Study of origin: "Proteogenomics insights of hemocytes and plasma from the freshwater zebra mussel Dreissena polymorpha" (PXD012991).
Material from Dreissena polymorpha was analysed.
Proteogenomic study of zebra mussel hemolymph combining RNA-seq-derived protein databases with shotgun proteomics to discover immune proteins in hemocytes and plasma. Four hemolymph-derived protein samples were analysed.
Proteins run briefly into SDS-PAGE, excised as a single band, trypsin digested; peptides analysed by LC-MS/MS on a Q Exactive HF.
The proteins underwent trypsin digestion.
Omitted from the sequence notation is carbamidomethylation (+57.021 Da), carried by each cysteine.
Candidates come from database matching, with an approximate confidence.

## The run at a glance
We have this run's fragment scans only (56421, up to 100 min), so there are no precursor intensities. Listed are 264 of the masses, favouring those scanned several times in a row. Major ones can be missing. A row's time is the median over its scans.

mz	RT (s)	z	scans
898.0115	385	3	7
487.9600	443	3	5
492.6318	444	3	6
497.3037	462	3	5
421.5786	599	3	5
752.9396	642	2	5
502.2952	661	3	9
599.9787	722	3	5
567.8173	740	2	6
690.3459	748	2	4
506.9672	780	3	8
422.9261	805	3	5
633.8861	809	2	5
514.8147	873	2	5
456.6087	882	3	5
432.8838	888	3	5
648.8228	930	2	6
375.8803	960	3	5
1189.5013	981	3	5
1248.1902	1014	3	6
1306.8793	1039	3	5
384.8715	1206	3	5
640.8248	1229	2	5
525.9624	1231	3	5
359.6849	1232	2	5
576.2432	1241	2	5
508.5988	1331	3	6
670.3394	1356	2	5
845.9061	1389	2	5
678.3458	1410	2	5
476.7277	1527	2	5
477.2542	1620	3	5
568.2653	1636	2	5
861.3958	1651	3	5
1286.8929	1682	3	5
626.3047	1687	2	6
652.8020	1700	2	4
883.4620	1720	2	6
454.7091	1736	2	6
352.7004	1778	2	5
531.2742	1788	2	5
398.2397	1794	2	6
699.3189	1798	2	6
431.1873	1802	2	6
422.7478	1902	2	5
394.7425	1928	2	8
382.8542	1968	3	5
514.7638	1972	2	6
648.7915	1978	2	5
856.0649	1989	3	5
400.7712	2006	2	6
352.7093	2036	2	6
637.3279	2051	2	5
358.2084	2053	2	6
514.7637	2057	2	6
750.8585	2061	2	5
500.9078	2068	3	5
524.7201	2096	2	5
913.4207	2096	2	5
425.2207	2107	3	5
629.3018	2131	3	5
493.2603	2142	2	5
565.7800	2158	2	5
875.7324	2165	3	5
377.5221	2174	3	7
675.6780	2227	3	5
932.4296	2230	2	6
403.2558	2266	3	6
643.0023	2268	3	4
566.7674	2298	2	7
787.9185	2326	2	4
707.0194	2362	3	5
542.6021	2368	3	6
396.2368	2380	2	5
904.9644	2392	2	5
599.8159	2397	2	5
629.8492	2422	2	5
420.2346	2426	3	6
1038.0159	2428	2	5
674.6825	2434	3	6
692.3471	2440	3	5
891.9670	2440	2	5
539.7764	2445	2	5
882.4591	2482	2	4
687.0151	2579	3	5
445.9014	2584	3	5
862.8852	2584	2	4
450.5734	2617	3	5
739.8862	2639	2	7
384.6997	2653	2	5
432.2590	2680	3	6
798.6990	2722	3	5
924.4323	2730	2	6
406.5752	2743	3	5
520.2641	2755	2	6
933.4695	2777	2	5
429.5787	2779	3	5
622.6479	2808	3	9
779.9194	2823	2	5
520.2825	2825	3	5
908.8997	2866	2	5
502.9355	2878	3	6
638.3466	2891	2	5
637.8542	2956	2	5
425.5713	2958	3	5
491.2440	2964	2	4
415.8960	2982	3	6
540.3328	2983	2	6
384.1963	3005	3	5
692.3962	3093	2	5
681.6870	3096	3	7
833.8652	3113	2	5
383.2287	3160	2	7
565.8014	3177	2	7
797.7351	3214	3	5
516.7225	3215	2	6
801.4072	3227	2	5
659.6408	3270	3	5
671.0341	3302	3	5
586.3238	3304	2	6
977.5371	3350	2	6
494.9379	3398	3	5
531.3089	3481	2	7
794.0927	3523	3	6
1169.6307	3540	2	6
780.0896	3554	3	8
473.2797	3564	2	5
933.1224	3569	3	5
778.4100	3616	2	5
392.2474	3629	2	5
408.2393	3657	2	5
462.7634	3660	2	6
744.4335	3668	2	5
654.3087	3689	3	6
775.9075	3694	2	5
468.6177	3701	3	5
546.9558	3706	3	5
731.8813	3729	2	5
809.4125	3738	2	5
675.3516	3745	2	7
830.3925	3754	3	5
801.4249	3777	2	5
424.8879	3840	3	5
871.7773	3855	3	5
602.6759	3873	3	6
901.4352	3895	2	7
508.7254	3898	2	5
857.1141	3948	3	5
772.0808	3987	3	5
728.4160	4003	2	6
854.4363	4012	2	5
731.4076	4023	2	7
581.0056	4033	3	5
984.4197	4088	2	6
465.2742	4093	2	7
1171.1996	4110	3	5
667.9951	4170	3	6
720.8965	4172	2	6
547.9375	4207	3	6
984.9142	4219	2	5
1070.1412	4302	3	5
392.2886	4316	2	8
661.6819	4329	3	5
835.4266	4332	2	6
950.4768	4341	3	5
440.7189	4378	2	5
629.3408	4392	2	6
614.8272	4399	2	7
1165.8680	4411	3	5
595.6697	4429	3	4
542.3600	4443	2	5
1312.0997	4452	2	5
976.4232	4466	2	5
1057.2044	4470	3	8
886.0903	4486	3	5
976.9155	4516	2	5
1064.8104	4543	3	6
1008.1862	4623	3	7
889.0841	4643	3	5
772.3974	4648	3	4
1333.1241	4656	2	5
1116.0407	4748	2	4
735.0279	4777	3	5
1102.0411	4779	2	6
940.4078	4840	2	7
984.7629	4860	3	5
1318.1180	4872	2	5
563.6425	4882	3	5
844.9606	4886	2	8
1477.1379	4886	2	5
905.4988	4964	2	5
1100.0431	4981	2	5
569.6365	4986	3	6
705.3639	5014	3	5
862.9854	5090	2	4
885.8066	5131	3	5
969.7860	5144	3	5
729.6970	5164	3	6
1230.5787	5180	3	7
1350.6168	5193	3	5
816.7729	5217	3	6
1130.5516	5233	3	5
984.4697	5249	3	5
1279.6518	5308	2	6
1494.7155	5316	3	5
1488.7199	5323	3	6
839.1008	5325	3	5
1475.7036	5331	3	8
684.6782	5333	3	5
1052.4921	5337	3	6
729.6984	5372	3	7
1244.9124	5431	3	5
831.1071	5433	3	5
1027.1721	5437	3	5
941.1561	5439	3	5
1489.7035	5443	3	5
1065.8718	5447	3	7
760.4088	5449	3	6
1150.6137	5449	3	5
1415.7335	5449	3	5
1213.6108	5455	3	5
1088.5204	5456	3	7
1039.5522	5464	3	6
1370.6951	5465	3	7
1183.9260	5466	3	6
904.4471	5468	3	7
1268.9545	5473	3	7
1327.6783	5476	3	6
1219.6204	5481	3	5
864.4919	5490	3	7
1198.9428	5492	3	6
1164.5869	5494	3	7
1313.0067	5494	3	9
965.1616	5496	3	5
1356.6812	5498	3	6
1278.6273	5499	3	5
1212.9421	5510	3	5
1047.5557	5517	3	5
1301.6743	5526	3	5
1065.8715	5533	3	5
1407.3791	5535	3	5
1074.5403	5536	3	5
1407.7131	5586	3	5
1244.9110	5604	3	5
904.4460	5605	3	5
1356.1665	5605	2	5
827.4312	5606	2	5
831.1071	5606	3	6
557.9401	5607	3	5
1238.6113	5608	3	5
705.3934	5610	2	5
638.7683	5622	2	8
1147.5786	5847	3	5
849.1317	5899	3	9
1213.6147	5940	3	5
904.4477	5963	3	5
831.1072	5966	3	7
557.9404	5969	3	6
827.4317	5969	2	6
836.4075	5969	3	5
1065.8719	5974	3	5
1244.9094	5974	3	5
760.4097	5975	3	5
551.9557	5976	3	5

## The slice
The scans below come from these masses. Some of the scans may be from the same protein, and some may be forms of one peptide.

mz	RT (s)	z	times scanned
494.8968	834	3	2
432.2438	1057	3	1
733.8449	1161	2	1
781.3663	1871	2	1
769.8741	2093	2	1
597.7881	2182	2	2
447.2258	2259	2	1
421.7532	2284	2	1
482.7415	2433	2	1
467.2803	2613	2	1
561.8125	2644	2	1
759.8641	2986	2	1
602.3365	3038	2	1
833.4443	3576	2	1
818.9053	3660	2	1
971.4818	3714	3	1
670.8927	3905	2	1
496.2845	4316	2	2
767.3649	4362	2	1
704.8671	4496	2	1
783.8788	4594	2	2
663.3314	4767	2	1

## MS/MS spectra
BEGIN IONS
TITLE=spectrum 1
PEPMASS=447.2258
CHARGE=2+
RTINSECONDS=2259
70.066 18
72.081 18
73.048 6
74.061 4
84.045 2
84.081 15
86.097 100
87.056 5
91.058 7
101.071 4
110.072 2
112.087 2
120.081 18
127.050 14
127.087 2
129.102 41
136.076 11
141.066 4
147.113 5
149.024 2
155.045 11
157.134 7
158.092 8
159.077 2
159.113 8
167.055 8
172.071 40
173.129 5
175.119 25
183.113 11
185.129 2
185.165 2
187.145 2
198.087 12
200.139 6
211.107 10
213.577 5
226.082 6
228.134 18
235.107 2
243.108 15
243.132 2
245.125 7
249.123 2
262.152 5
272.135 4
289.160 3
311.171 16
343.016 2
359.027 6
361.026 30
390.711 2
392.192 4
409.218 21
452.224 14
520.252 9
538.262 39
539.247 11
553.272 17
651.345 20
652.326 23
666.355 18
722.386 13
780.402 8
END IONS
What each peak is:
mz,ion
84.045,E-H2O immonium
86.097,L/I immonium
87.056,N immonium
112.087,R-NH3 immonium
120.081,F immonium
155.045,b2-NH3
157.134,int AL-CO
158.092,y1-NH3
172.071,b2
175.119,y1
185.129,int AL
226.082,b3-NH3
235.107,int FS
243.108,b3
243.132,int LE
245.125,y2-NH3
262.152,y2
392.192,y3-NH3
409.218,y3
520.252,y4-H2O
538.262,y4
651.345,y5
722.386,y6
Peptide: GNALEFSR
Confidence in the match: 99%

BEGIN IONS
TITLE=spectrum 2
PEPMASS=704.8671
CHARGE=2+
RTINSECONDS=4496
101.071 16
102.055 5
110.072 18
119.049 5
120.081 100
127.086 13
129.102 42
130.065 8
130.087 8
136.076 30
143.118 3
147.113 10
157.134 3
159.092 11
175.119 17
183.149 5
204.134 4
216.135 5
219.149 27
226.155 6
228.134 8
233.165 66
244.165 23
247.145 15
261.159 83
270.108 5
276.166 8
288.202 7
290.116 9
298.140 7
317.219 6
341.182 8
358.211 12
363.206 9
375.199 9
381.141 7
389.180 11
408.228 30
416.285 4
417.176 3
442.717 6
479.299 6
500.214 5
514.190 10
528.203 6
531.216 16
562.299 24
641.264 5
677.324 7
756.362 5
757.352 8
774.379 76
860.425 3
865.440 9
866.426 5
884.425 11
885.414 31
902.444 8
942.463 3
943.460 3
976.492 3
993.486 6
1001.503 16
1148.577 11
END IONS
What each peak is:
mz,ion
101.071,Q immonium
120.081,F immonium
129.102,y1-H2O
130.087,y1-NH3
147.113,y1
219.149,int FV-CO
226.155,y2-H2O
228.134,int VQ
233.165,a2
244.165,y2
247.145,int FV
261.159,b2
270.108,int PDG
341.182,y3-NH3
358.211,y3
408.228,b3
417.176,int PDGF
442.717,y8-H2O(2+)
531.216,int PDGFN
562.299,y5
677.324,y6
756.362,y7-H2O
757.352,y7-NH3
774.379,y7
884.425,y8-H2O
885.414,y8-NH3
902.444,y8
1001.503,y9
1148.577,y10
Peptide: FLFVQPDGFNPK
Confidence in the match: 99%

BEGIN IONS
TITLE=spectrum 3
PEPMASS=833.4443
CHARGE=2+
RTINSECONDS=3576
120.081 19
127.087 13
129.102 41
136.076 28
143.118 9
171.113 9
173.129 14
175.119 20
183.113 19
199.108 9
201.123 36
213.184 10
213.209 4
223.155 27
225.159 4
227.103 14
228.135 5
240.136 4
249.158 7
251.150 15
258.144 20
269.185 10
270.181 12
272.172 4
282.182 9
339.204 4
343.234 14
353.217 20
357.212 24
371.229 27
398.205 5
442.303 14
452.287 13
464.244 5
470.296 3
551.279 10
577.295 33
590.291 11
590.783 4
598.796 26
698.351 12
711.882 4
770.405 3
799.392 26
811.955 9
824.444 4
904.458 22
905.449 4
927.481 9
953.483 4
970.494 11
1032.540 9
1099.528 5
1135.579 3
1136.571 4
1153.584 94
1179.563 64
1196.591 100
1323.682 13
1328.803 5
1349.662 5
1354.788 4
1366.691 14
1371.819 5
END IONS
What each peak is:
mz,ion
120.081,F immonium
143.118,int GL-CO
171.113,int GL
173.129,a2
175.119,y1
183.113,b2-H2O
199.108,int PE-CO
201.123,b2
227.103,int PE
240.136,int TVG-H2O
258.144,int TVG
270.181,int VGL
282.182,b3-H2O
339.204,b4-H2O
357.212,b4
371.229,int TVGL
398.205,int PEK[Carbamyl]
442.303,a5
452.287,b5-H2O
464.244,y4
470.296,b5
551.279,y5
590.291,y10-NH3(2+)
598.796,y10(2+)
698.351,y6
799.392,y7
824.444,precursor-H2O(2+)
970.494,y8
1099.528,y9
1179.563,y10-NH3
1196.591,y10
1349.662,y12-NH3
1366.691,y12
Peptide: VTVGLPEK[Carbamyl]TFSSTTR
Confidence in the match: 90%

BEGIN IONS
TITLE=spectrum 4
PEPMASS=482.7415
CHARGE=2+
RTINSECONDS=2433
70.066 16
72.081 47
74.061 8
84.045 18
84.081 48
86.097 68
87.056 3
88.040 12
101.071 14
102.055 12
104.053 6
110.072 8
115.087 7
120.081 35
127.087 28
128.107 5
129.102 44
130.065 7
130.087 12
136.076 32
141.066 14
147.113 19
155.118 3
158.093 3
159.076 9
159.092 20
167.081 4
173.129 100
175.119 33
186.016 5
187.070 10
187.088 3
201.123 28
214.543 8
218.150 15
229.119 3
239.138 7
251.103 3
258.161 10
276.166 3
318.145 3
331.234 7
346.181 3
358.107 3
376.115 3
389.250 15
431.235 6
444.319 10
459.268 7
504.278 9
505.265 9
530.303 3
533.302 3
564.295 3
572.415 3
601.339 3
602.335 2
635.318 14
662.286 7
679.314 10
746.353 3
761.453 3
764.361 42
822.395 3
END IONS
What each peak is:
mz,ion
72.081,V immonium
74.061,a1
84.045,E-H2O immonium
86.097,L/I immonium
88.040,D immonium
102.055,E immonium
104.053,M immonium
158.093,y1-NH3
173.129,a2
175.119,y1
201.123,b2
229.119,int VE
276.166,y2
358.107,int EMD-H2O
376.115,int EMD
389.250,y3
504.278,y4
635.318,y5
746.353,y6-H2O
764.361,y6
Peptide: TVEMDLTR
Confidence in the match: 85%
Not ruled out: TVEMDITR 15%
I/L variants: identical fragment masses.

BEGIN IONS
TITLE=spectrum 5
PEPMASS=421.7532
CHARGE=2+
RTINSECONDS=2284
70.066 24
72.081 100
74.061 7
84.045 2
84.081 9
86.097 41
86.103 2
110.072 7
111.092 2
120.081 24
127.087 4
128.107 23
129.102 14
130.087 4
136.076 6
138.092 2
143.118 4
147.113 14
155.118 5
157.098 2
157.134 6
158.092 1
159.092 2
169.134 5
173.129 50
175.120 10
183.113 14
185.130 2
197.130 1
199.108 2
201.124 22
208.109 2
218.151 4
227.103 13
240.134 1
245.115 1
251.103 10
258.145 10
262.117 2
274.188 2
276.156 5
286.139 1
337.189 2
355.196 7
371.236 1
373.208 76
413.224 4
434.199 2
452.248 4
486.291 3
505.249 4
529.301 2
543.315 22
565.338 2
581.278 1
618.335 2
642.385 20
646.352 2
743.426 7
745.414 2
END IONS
Against scan 3, the neutral mass is about 823.38 Da lighter. The peaks in common include scan 3's b2. Moved by the same mass: that scan's y8 to 147.113 (y1 here), y10 to 373.208 (y3 here), y12 to 543.315 (y5 here).
What each peak is:
mz,ion
70.066,P immonium
72.081,V immonium
74.061,T immonium
84.045,E-H2O immonium
84.081,K-NH3 immonium
86.097,L/I immonium
129.102,y1-H2O
130.087,y1-NH3
147.113,y1
157.098,int VG
173.129,a2
183.113,b2-H2O
199.108,int PE-CO
201.124,b2
227.103,int PE
258.145,y2-H2O
276.156,y2
355.196,y3-H2O
373.208,y3
486.291,y4
543.315,y5
642.385,y6
743.426,y7
Peptide: VTVGLPEK
Confidence in the match: 99%

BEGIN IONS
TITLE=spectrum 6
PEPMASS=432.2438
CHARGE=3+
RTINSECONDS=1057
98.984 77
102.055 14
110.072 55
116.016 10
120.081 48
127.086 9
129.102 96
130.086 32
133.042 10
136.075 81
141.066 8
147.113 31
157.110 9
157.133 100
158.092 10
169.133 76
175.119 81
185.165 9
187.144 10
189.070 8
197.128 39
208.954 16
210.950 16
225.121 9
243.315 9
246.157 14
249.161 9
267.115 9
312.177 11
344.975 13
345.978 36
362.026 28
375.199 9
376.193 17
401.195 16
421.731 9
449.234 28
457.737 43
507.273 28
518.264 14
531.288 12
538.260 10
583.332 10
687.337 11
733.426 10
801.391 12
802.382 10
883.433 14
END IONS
What each peak is:
mz,ion
110.072,H immonium
157.133,a2
158.092,y1-NH3
175.119,y1
225.121,y3(2+)
312.177,y2
401.195,y6(2+)
449.234,y3
457.737,y7(2+)
507.273,y8(2+)
687.337,y5
801.391,y6
Peptide: AIPVINTHHHR
Confidence in the match: 99%

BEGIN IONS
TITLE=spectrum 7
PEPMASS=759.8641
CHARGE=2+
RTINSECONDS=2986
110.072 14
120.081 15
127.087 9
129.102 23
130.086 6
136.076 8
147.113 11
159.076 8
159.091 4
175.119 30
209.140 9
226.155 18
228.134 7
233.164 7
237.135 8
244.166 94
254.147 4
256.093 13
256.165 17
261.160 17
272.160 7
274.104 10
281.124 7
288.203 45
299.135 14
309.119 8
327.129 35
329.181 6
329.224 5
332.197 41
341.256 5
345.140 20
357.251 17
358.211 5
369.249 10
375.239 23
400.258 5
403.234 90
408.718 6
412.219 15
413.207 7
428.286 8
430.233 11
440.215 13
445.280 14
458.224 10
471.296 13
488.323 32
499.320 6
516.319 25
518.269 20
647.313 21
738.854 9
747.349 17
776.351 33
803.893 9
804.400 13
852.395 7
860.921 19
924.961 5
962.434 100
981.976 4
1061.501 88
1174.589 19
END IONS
What each peak is:
mz,ion
159.076,a2
159.091,W immonium
175.119,y1
256.093,b3-H2O
272.160,int SAI
274.104,b3
327.129,b4-H2O
329.181,int GSAI
345.140,b4
430.233,a5
440.215,b5-H2O
458.224,b5
518.269,y5
647.313,y6
776.351,y7
962.434,y8
1061.501,y9
1174.589,y10
Peptide: EGSAIVWEEGTGQR
Confidence in the match: 99%

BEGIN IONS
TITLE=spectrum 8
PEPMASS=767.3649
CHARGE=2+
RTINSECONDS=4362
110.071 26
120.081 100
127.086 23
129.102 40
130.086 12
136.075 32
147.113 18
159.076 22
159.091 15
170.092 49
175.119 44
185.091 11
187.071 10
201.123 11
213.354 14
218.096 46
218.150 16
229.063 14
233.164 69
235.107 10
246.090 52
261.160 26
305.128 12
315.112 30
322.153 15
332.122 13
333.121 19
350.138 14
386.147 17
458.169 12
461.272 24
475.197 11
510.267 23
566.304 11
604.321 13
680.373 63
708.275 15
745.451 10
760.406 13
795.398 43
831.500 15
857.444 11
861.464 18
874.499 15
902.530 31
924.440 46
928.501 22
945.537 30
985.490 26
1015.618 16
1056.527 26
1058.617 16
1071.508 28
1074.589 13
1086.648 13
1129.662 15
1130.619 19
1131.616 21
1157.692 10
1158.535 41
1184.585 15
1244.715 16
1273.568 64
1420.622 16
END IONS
What each peak is:
mz,ion
120.081,F immonium
136.075,Y immonium
175.119,y1
233.164,a2
261.160,b2
510.267,y4
680.373,y6
795.398,y7
924.440,y8
1071.508,y9
1158.535,y10
1273.568,y11
Peptide: IFDSFEDGIYATR
Confidence in the match: 99%

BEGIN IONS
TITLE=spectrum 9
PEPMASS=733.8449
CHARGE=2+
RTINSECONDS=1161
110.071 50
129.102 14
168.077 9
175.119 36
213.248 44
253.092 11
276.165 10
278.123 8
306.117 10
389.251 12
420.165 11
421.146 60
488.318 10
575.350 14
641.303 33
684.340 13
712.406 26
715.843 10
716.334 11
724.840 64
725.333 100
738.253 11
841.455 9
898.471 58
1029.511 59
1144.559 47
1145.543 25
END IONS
What each peak is:
mz,ion
110.071,H immonium
168.077,b2-H2O
175.119,y1
253.092,int HD
276.165,y2
306.117,b3-NH3
389.251,y3
420.165,b4-H2O
421.146,b4-NH3
488.318,y4
575.350,y5
641.303,y11(2+)
712.406,y6
724.840,precursor-H2O(2+)
725.333,precursor-NH3(2+)
738.253,b7-NH3
841.455,y7
898.471,y8
1029.511,y9
Peptide: QGHDMGEHSVITR
Confidence in the match: 99%

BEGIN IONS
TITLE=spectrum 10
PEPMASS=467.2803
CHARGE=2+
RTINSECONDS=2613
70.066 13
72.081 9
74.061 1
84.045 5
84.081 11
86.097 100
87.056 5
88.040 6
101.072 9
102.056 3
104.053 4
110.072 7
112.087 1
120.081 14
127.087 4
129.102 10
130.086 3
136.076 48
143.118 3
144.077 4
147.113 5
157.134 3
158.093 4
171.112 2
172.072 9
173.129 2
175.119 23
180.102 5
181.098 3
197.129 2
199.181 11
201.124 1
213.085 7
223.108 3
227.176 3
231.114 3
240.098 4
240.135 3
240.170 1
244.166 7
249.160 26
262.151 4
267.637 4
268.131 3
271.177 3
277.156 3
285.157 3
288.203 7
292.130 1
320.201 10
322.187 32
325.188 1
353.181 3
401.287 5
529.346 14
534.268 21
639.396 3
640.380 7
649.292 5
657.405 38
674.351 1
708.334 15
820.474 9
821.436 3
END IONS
What each peak is:
mz,ion
84.045,Q-NH3 immonium
86.097,L/I immonium
101.072,Q immonium
112.087,R-NH3 immonium
136.076,Y immonium
158.093,y1-NH3
175.119,y1
199.181,int IL-CO
227.176,int IL
249.160,a2
271.177,y2-NH3
277.156,b2
288.203,y2
292.130,int YQ
401.287,y3
529.346,y4
640.380,y5-NH3
657.405,y5
820.474,y6
Peptide: LYQQILR
Confidence in the match: 99%

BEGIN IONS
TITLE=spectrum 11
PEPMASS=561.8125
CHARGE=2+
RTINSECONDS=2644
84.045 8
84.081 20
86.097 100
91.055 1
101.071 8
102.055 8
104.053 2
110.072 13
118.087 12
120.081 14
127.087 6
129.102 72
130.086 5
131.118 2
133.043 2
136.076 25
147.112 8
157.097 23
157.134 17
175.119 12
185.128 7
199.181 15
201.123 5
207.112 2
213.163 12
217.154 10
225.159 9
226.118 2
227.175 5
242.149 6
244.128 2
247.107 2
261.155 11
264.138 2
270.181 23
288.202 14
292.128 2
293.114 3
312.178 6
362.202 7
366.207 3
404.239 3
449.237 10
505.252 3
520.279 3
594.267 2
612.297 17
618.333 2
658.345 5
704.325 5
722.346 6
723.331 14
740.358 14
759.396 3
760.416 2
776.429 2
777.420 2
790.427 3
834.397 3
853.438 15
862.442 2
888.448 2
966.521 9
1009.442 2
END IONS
What each peak is:
mz,ion
84.045,Q-NH3 immonium
84.081,K-NH3 immonium
86.097,L/I immonium
101.071,Q immonium
129.102,a2
130.086,y1-NH3
136.076,Y immonium
147.112,y1
157.097,b2
199.181,int LL-CO
227.175,int LL
242.149,int LQ
244.128,y2-NH3
261.155,y2
270.181,b3
292.128,int QY
362.202,y3
449.237,y4
612.297,y5
722.346,y6-H2O
723.331,y6-NH3
740.358,y6
853.438,y7
966.521,y8
Peptide: GVLLQYSTNK
Confidence in the match: 99%

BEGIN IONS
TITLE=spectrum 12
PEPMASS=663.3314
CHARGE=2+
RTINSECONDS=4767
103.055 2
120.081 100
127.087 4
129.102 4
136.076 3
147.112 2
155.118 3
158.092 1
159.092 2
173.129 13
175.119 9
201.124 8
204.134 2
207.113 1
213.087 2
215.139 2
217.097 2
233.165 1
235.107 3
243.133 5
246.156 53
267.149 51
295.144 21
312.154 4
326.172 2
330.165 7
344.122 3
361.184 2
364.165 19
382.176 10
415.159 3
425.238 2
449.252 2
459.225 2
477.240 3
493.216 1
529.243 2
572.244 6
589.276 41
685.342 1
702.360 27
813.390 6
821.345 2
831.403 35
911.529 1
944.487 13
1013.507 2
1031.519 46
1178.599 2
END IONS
What each peak is:
mz,ion
120.081,F immonium
158.092,y1-NH3
173.129,int SI-CO
175.119,y1
201.124,int SI
207.113,int FS-CO
215.139,int IE-CO
217.097,int FS-H2O
235.107,int FS
243.133,int IE
246.156,y2
267.149,a2
295.144,b2
312.154,int SIE-H2O
330.165,int SIE
361.184,y3
364.165,b3-H2O
382.176,b3
572.244,y5-NH3
589.276,y5
702.360,y6
813.390,y7-H2O
831.403,y7
944.487,y8
1013.507,y9-H2O
1031.519,y9
Peptide: FFSIELPMDAR
Confidence in the match: 99%

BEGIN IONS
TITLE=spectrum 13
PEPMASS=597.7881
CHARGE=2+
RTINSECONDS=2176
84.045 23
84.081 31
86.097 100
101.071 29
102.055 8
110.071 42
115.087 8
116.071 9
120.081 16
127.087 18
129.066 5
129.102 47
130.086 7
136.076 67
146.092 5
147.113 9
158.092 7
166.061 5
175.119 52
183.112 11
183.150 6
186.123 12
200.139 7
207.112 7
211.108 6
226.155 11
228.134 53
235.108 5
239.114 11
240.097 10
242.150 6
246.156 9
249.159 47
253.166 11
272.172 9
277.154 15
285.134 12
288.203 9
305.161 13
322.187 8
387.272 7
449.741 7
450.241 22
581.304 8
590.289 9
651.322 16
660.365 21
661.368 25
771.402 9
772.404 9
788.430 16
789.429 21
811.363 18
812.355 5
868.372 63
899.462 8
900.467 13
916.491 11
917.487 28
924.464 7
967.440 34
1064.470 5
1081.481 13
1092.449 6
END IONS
What each peak is:
mz,ion
84.045,Q-NH3 immonium
86.097,L/I immonium
101.071,Q immonium
120.081,F immonium
158.092,y1-NH3
175.119,y1
200.139,a2
211.108,b2-NH3
228.134,b2
305.161,y2-NH3
322.187,y2
450.241,y3
651.322,y5
868.372,y7
967.440,y8
1081.481,y9
Peptide: INVGCSNQFR
Confidence in the match: 99%

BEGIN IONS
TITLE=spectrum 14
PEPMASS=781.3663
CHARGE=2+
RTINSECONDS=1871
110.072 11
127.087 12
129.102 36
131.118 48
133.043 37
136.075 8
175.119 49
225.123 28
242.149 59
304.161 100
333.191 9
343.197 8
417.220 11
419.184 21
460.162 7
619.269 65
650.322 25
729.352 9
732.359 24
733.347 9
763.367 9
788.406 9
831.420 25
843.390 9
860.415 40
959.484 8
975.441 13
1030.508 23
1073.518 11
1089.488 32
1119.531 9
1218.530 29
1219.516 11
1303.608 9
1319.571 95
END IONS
What each peak is:
mz,ion
175.119,y1
225.123,b2-NH3
242.149,b2
304.161,y2
343.197,b3
419.184,y3
619.269,y5
732.359,y6
843.390,y7-NH3
860.415,y7
975.441,y8
1089.488,y9
1218.530,y10
1319.571,y11
Peptide: LQTENDQIAEDER via the M+1 peak
Confidence in the match: 99%

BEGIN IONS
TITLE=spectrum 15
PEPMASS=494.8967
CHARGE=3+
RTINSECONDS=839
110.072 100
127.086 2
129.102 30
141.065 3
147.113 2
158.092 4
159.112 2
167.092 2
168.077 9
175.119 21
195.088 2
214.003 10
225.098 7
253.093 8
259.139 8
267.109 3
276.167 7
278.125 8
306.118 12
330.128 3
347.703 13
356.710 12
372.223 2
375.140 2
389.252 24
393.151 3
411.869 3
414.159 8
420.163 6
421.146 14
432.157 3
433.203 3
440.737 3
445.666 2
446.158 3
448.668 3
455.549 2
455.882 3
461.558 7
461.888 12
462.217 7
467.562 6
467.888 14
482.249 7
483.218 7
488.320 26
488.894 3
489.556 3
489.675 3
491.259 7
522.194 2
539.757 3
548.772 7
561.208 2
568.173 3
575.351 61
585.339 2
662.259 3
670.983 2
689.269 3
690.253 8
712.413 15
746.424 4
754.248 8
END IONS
Against scan 9, this peptide measures about 15.99 Da heavier. Shared peaks include that scan's y1, y2, y3, y4, y5 and y6.
What each peak is:
mz,ion
110.072,H immonium
158.092,a2
167.092,int GH-CO
168.077,b2-H2O
175.119,y1
195.088,int GH
225.098,int HS
253.093,int HD
259.139,y2-NH3
267.109,int EH
276.167,y2
306.118,b3-NH3
347.703,y6-H2O(2+)
356.710,y6(2+)
372.223,y3-NH3
389.252,y3
420.163,b4-H2O
421.146,b4-NH3
433.203,y11(3+)
440.737,y8-H2O(2+)
445.666,b8-H2O(2+)
446.158,b8-NH3(2+)
488.320,y4
488.894,precursor-H2O(3+)
489.675,b9-NH3(2+)
575.351,y5
712.413,y6
754.248,b7-NH3
Peptide: QGHDM[Oxidation]GEHSVITR
Confidence in the match: 99%

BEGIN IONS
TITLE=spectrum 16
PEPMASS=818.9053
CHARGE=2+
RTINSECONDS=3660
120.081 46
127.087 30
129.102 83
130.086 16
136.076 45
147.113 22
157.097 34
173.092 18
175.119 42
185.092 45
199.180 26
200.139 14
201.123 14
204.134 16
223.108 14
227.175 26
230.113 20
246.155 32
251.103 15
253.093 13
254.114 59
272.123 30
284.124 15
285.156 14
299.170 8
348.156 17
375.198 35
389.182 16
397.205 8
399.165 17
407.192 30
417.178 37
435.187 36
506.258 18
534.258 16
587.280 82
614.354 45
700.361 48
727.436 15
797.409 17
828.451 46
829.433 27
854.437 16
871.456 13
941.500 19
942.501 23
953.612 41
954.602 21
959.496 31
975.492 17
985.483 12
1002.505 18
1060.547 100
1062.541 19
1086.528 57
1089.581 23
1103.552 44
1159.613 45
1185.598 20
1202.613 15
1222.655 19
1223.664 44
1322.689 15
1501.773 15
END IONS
What each peak is:
mz,ion
136.076,Y immonium
157.097,a2
175.119,y1
185.092,b2
201.123,int VT
223.108,int SY-CO
246.155,y2
251.103,int SY
254.114,b3-H2O
272.123,b3
348.156,int PSY
375.198,y3
407.192,a4
417.178,b4-H2O
435.187,b4
506.258,a5
534.258,b5
587.280,y5
700.361,y6
854.437,y7-NH3
871.456,y7
985.483,y8-NH3
1002.505,y8
1086.528,y9-NH3
1103.552,y9
1185.598,y10-NH3
1202.613,y10
Peptide: SPSYVTMK[Carbamyl]LPDEAR
Confidence in the match: 90%

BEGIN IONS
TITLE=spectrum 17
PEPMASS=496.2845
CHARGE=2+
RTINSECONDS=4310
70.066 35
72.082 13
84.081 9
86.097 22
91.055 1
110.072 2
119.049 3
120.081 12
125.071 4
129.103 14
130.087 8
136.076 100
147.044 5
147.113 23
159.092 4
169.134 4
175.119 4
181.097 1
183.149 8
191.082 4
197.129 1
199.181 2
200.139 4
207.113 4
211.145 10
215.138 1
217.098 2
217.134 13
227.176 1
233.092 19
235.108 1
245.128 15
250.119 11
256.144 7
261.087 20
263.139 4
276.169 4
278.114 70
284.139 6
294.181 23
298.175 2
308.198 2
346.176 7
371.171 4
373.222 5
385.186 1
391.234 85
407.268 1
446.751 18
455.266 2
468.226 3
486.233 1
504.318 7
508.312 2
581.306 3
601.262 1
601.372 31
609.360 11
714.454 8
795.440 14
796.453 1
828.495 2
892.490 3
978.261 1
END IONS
What each peak is:
mz,ion
70.066,P immonium
84.081,K-NH3 immonium
86.097,L/I immonium
120.081,F immonium
129.103,y1-H2O
130.087,y1-NH3
136.076,Y immonium
147.113,y1
183.149,int IP-CO
211.145,int IP
217.134,int PF-CO
245.128,int PF
250.119,a2
261.087,b2-NH3
276.169,y2-H2O
278.114,b2
294.181,y2
308.198,int PLP
373.222,y3-H2O
391.234,y3
455.266,int PLPF
504.318,y4
601.372,y5
714.454,y6
828.495,y7
Peptide: YNIPLPFK
Confidence in the match: 99%

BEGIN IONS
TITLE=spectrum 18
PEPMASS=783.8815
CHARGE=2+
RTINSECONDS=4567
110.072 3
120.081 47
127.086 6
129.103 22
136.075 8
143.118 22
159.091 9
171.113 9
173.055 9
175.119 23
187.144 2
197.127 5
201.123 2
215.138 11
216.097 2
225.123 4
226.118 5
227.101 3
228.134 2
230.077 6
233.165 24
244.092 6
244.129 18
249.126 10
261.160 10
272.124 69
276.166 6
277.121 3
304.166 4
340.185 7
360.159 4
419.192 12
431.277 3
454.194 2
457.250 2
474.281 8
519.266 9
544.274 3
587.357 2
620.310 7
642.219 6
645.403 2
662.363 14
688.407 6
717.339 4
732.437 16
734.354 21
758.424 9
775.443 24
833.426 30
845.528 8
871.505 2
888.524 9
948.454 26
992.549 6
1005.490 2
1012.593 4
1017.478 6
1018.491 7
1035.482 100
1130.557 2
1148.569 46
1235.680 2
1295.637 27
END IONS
What each peak is:
mz,ion
120.081,F immonium
159.091,W immonium
173.055,b2
175.119,y1
201.123,int LS
216.097,int NT
233.165,int FL-CO
244.129,a3
261.160,int FL
272.124,b3
276.166,y2
304.166,int GVF
419.192,b4
519.266,y4
620.310,y5
734.354,y6
833.426,y7
948.454,y8
1017.478,y9-H2O
1035.482,y9
1130.557,y10-H2O
1148.569,y10
1295.637,y11
Peptide: DGVFLSDVNTGWTR
Confidence in the match: 99%

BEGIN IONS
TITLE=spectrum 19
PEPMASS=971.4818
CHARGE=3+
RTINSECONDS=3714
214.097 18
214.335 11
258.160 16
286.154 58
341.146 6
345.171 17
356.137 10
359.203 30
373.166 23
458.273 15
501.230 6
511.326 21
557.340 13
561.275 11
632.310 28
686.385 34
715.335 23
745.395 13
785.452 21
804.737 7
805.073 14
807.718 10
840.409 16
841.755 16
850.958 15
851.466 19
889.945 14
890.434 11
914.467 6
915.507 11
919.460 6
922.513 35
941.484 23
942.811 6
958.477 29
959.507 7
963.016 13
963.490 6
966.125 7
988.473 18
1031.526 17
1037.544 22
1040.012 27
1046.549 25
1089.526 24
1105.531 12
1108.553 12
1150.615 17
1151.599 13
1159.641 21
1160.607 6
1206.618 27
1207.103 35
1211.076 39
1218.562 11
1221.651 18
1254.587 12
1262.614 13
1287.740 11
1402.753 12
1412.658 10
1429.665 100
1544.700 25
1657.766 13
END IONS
What each peak is:
mz,ion
345.171,a2
359.203,y3
373.166,b2
458.273,y4
501.230,b3
557.340,y5
686.385,y6
785.452,y7
804.737,y22(3+)
805.073,y22(3+) M+1
889.945,y15(2+)
922.513,y8
1037.544,y9
1040.012,y19(2+)
1105.531,b19-NH3(2+)
1108.553,y20(2+)
1150.615,y10
1206.618,y22(2+)
1221.651,y11
1262.614,b11
Peptide: WWQPVHGGEGKDQWALDHVEVVPSR
Confidence in the match: 99%
Further peaks fit a co-eluting peptide: VWLDPNETNEIANANSR (2+), giving b2 286.154, y5 561.275, y6 632.310, y7 745.395, y10 1089.526, y13 1429.665, y14 1544.700

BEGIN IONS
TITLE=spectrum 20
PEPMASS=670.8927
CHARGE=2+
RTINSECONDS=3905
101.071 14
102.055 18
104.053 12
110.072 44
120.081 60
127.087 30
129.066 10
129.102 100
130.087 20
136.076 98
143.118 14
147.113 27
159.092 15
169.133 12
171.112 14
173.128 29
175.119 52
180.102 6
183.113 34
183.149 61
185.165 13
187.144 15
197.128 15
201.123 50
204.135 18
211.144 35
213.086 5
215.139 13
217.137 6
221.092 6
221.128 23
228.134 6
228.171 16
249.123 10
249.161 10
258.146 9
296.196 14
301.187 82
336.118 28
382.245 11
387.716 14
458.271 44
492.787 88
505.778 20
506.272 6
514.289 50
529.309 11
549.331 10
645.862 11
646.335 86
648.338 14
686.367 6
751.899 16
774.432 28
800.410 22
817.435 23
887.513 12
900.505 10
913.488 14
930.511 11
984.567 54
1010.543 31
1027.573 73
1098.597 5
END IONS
What each peak is:
mz,ion
104.053,M immonium
173.128,a2
175.119,y1
183.113,b2-H2O
201.123,b2
296.196,b3-H2O
382.245,int PLK[Carbamyl]
458.271,y4
505.778,y9-NH3(2+)
514.289,y9(2+)
646.335,y6
800.410,y7-NH3
817.435,y7
913.488,y8-NH3
930.511,y8
1010.543,y9-NH3
1027.573,y9
Peptide: VTIPLK[Carbamyl]GMPVSR
Confidence in the match: 90%

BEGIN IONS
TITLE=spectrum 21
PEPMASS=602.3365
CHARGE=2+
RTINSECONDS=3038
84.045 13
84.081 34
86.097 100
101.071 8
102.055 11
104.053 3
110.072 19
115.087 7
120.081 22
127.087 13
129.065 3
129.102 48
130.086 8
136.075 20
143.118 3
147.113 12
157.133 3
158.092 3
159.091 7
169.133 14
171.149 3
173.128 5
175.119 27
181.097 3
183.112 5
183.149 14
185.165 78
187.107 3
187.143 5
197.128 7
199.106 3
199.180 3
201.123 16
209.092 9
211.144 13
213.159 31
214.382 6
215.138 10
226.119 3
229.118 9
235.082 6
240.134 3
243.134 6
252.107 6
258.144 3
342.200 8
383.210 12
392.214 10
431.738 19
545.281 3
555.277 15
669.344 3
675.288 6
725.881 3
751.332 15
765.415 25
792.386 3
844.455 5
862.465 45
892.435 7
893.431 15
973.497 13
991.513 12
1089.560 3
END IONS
What each peak is:
mz,ion
84.045,E-H2O immonium
84.081,K-NH3 immonium
86.097,L/I immonium
102.055,E immonium
129.102,y1-H2O
130.086,y1-NH3
136.075,Y immonium
147.113,y1
183.149,int PL-CO
185.165,a2
211.144,int PL
213.159,b2
215.138,int IE-CO
243.134,int IE
342.200,b3
383.210,y7(2+)
392.214,y4
431.738,y8(2+)
555.277,y5
765.415,y7
844.455,y8-H2O
862.465,y8
973.497,y9-H2O
991.513,y9
Peptide: VIEPPLYTGSK
Confidence in the match: 99%

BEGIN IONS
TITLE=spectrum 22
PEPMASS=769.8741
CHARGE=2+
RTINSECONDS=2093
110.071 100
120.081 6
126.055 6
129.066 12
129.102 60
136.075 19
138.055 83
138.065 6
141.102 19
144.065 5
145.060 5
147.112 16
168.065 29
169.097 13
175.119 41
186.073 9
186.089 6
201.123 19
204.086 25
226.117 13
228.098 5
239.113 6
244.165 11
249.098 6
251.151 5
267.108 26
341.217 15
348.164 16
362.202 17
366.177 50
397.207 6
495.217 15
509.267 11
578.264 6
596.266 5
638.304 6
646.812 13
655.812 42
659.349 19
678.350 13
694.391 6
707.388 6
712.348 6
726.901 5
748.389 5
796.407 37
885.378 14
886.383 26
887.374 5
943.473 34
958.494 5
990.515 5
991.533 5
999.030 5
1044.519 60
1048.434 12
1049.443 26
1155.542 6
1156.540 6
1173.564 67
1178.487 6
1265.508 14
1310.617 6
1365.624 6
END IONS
What each peak is:
mz,ion
110.071,H immonium
120.081,F immonium
175.119,y1
201.123,a2
239.113,int HE-CO
249.098,int HE-H2O
251.151,int LH
267.108,int HE
348.164,b3-H2O
366.177,b3
495.217,b4
578.264,b5-H2O
596.266,b5
646.812,y10-H2O(2+)
655.812,y10(2+)
659.349,y5
712.348,y11(2+)
796.407,y6
943.473,y7
1044.519,y8
1155.542,y9-H2O
1156.540,y9-NH3
1173.564,y9
1310.617,y10
Peptide: DLHETFHNQLER
Confidence in the match: 99%

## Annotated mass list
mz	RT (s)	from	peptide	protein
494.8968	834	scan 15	QGHDM[Oxidation]GEHSVITR	Reelin (A0A9D4FR46)
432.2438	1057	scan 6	AIPVINTHHHR	PH domain-containing protein (A0A9D3YVV5)
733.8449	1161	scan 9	QGHDMGEHSVITR	Reelin (A0A9D4FR46)
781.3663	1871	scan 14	LQTENDQIAEDER via the M+1 peak	Vacuolar protein sorting-associated protein 11 homolog (A0A9D4KLC5)
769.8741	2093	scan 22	DLHETFHNQLER	Vacuolar protein sorting-associated protein 11 homolog (A0A9D4KLC5)
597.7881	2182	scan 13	INVGCSNQFR	Reelin (A0A9D4FR46)
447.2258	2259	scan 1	GNALEFSR	Reelin (A0A9D4FR46)
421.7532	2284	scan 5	VTVGLPEK	Reelin (A0A9D4FR46)
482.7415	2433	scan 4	TVEMDLTR	Reelin (A0A9D4FR46)
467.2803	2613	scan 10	LYQQILR	Vacuolar protein sorting-associated protein 11 homolog (A0A9D4KLC5)
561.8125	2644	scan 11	GVLLQYSTNK	Reelin (A0A9D4FR46)
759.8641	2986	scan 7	EGSAIVWEEGTGQR	Reelin (A0A9D4FR46)
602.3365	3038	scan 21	VIEPPLYTGSK	Reelin (A0A9D4FR46)
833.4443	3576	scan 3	VTVGLPEK[Carbamyl]TFSSTTR	Reelin (A0A9D4FR46)
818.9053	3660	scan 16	SPSYVTMK[Carbamyl]LPDEAR	Reelin (A0A9D4FR46)
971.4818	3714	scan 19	WWQPVHGGEGKDQWALDHVEVVPSR	Reelin (A0A9D4FR46)
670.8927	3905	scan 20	VTIPLK[Carbamyl]GMPVSR	Reelin (A0A9D4FR46)
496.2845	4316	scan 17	YNIPLPFK	Reelin (A0A9D4FR46)
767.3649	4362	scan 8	IFDSFEDGIYATR	Reelin (A0A9D4FR46)
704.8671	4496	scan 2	FLFVQPDGFNPK	Reelin (A0A9D4FR46)
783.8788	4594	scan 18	DGVFLSDVNTGWTR	Reelin (A0A9D4FR46)
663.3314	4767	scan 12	FFSIELPMDAR	Reelin (A0A9D4FR46)

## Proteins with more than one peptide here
- Scans 1, 2, 3, 4, 5, 7, 8, 9, 11, 12, 13, 15, 16, 17, 18, 19, 20 and 21: 17 peptides of Reelin (DPMN_131701, A0A9D4FR46). These scans cover residues 111-120, 345-355, 436-443, 710-720, 803-815, 1252-1273, 1281-1292, 1441-1454, 1614-1625, 1921-1934, 2022-2036, 2098-2110, 2147-2154, 2185-2194 and 2232-2256 of its 2271 residues.
- Scans 10, 14 and 22: 3 peptides of Vacuolar protein sorting-associated protein 11 homolog (DPMN_115148, A0A9D4KLC5). These scans cover residues 681-687, 771-783 and 872-883 of its 920 residues.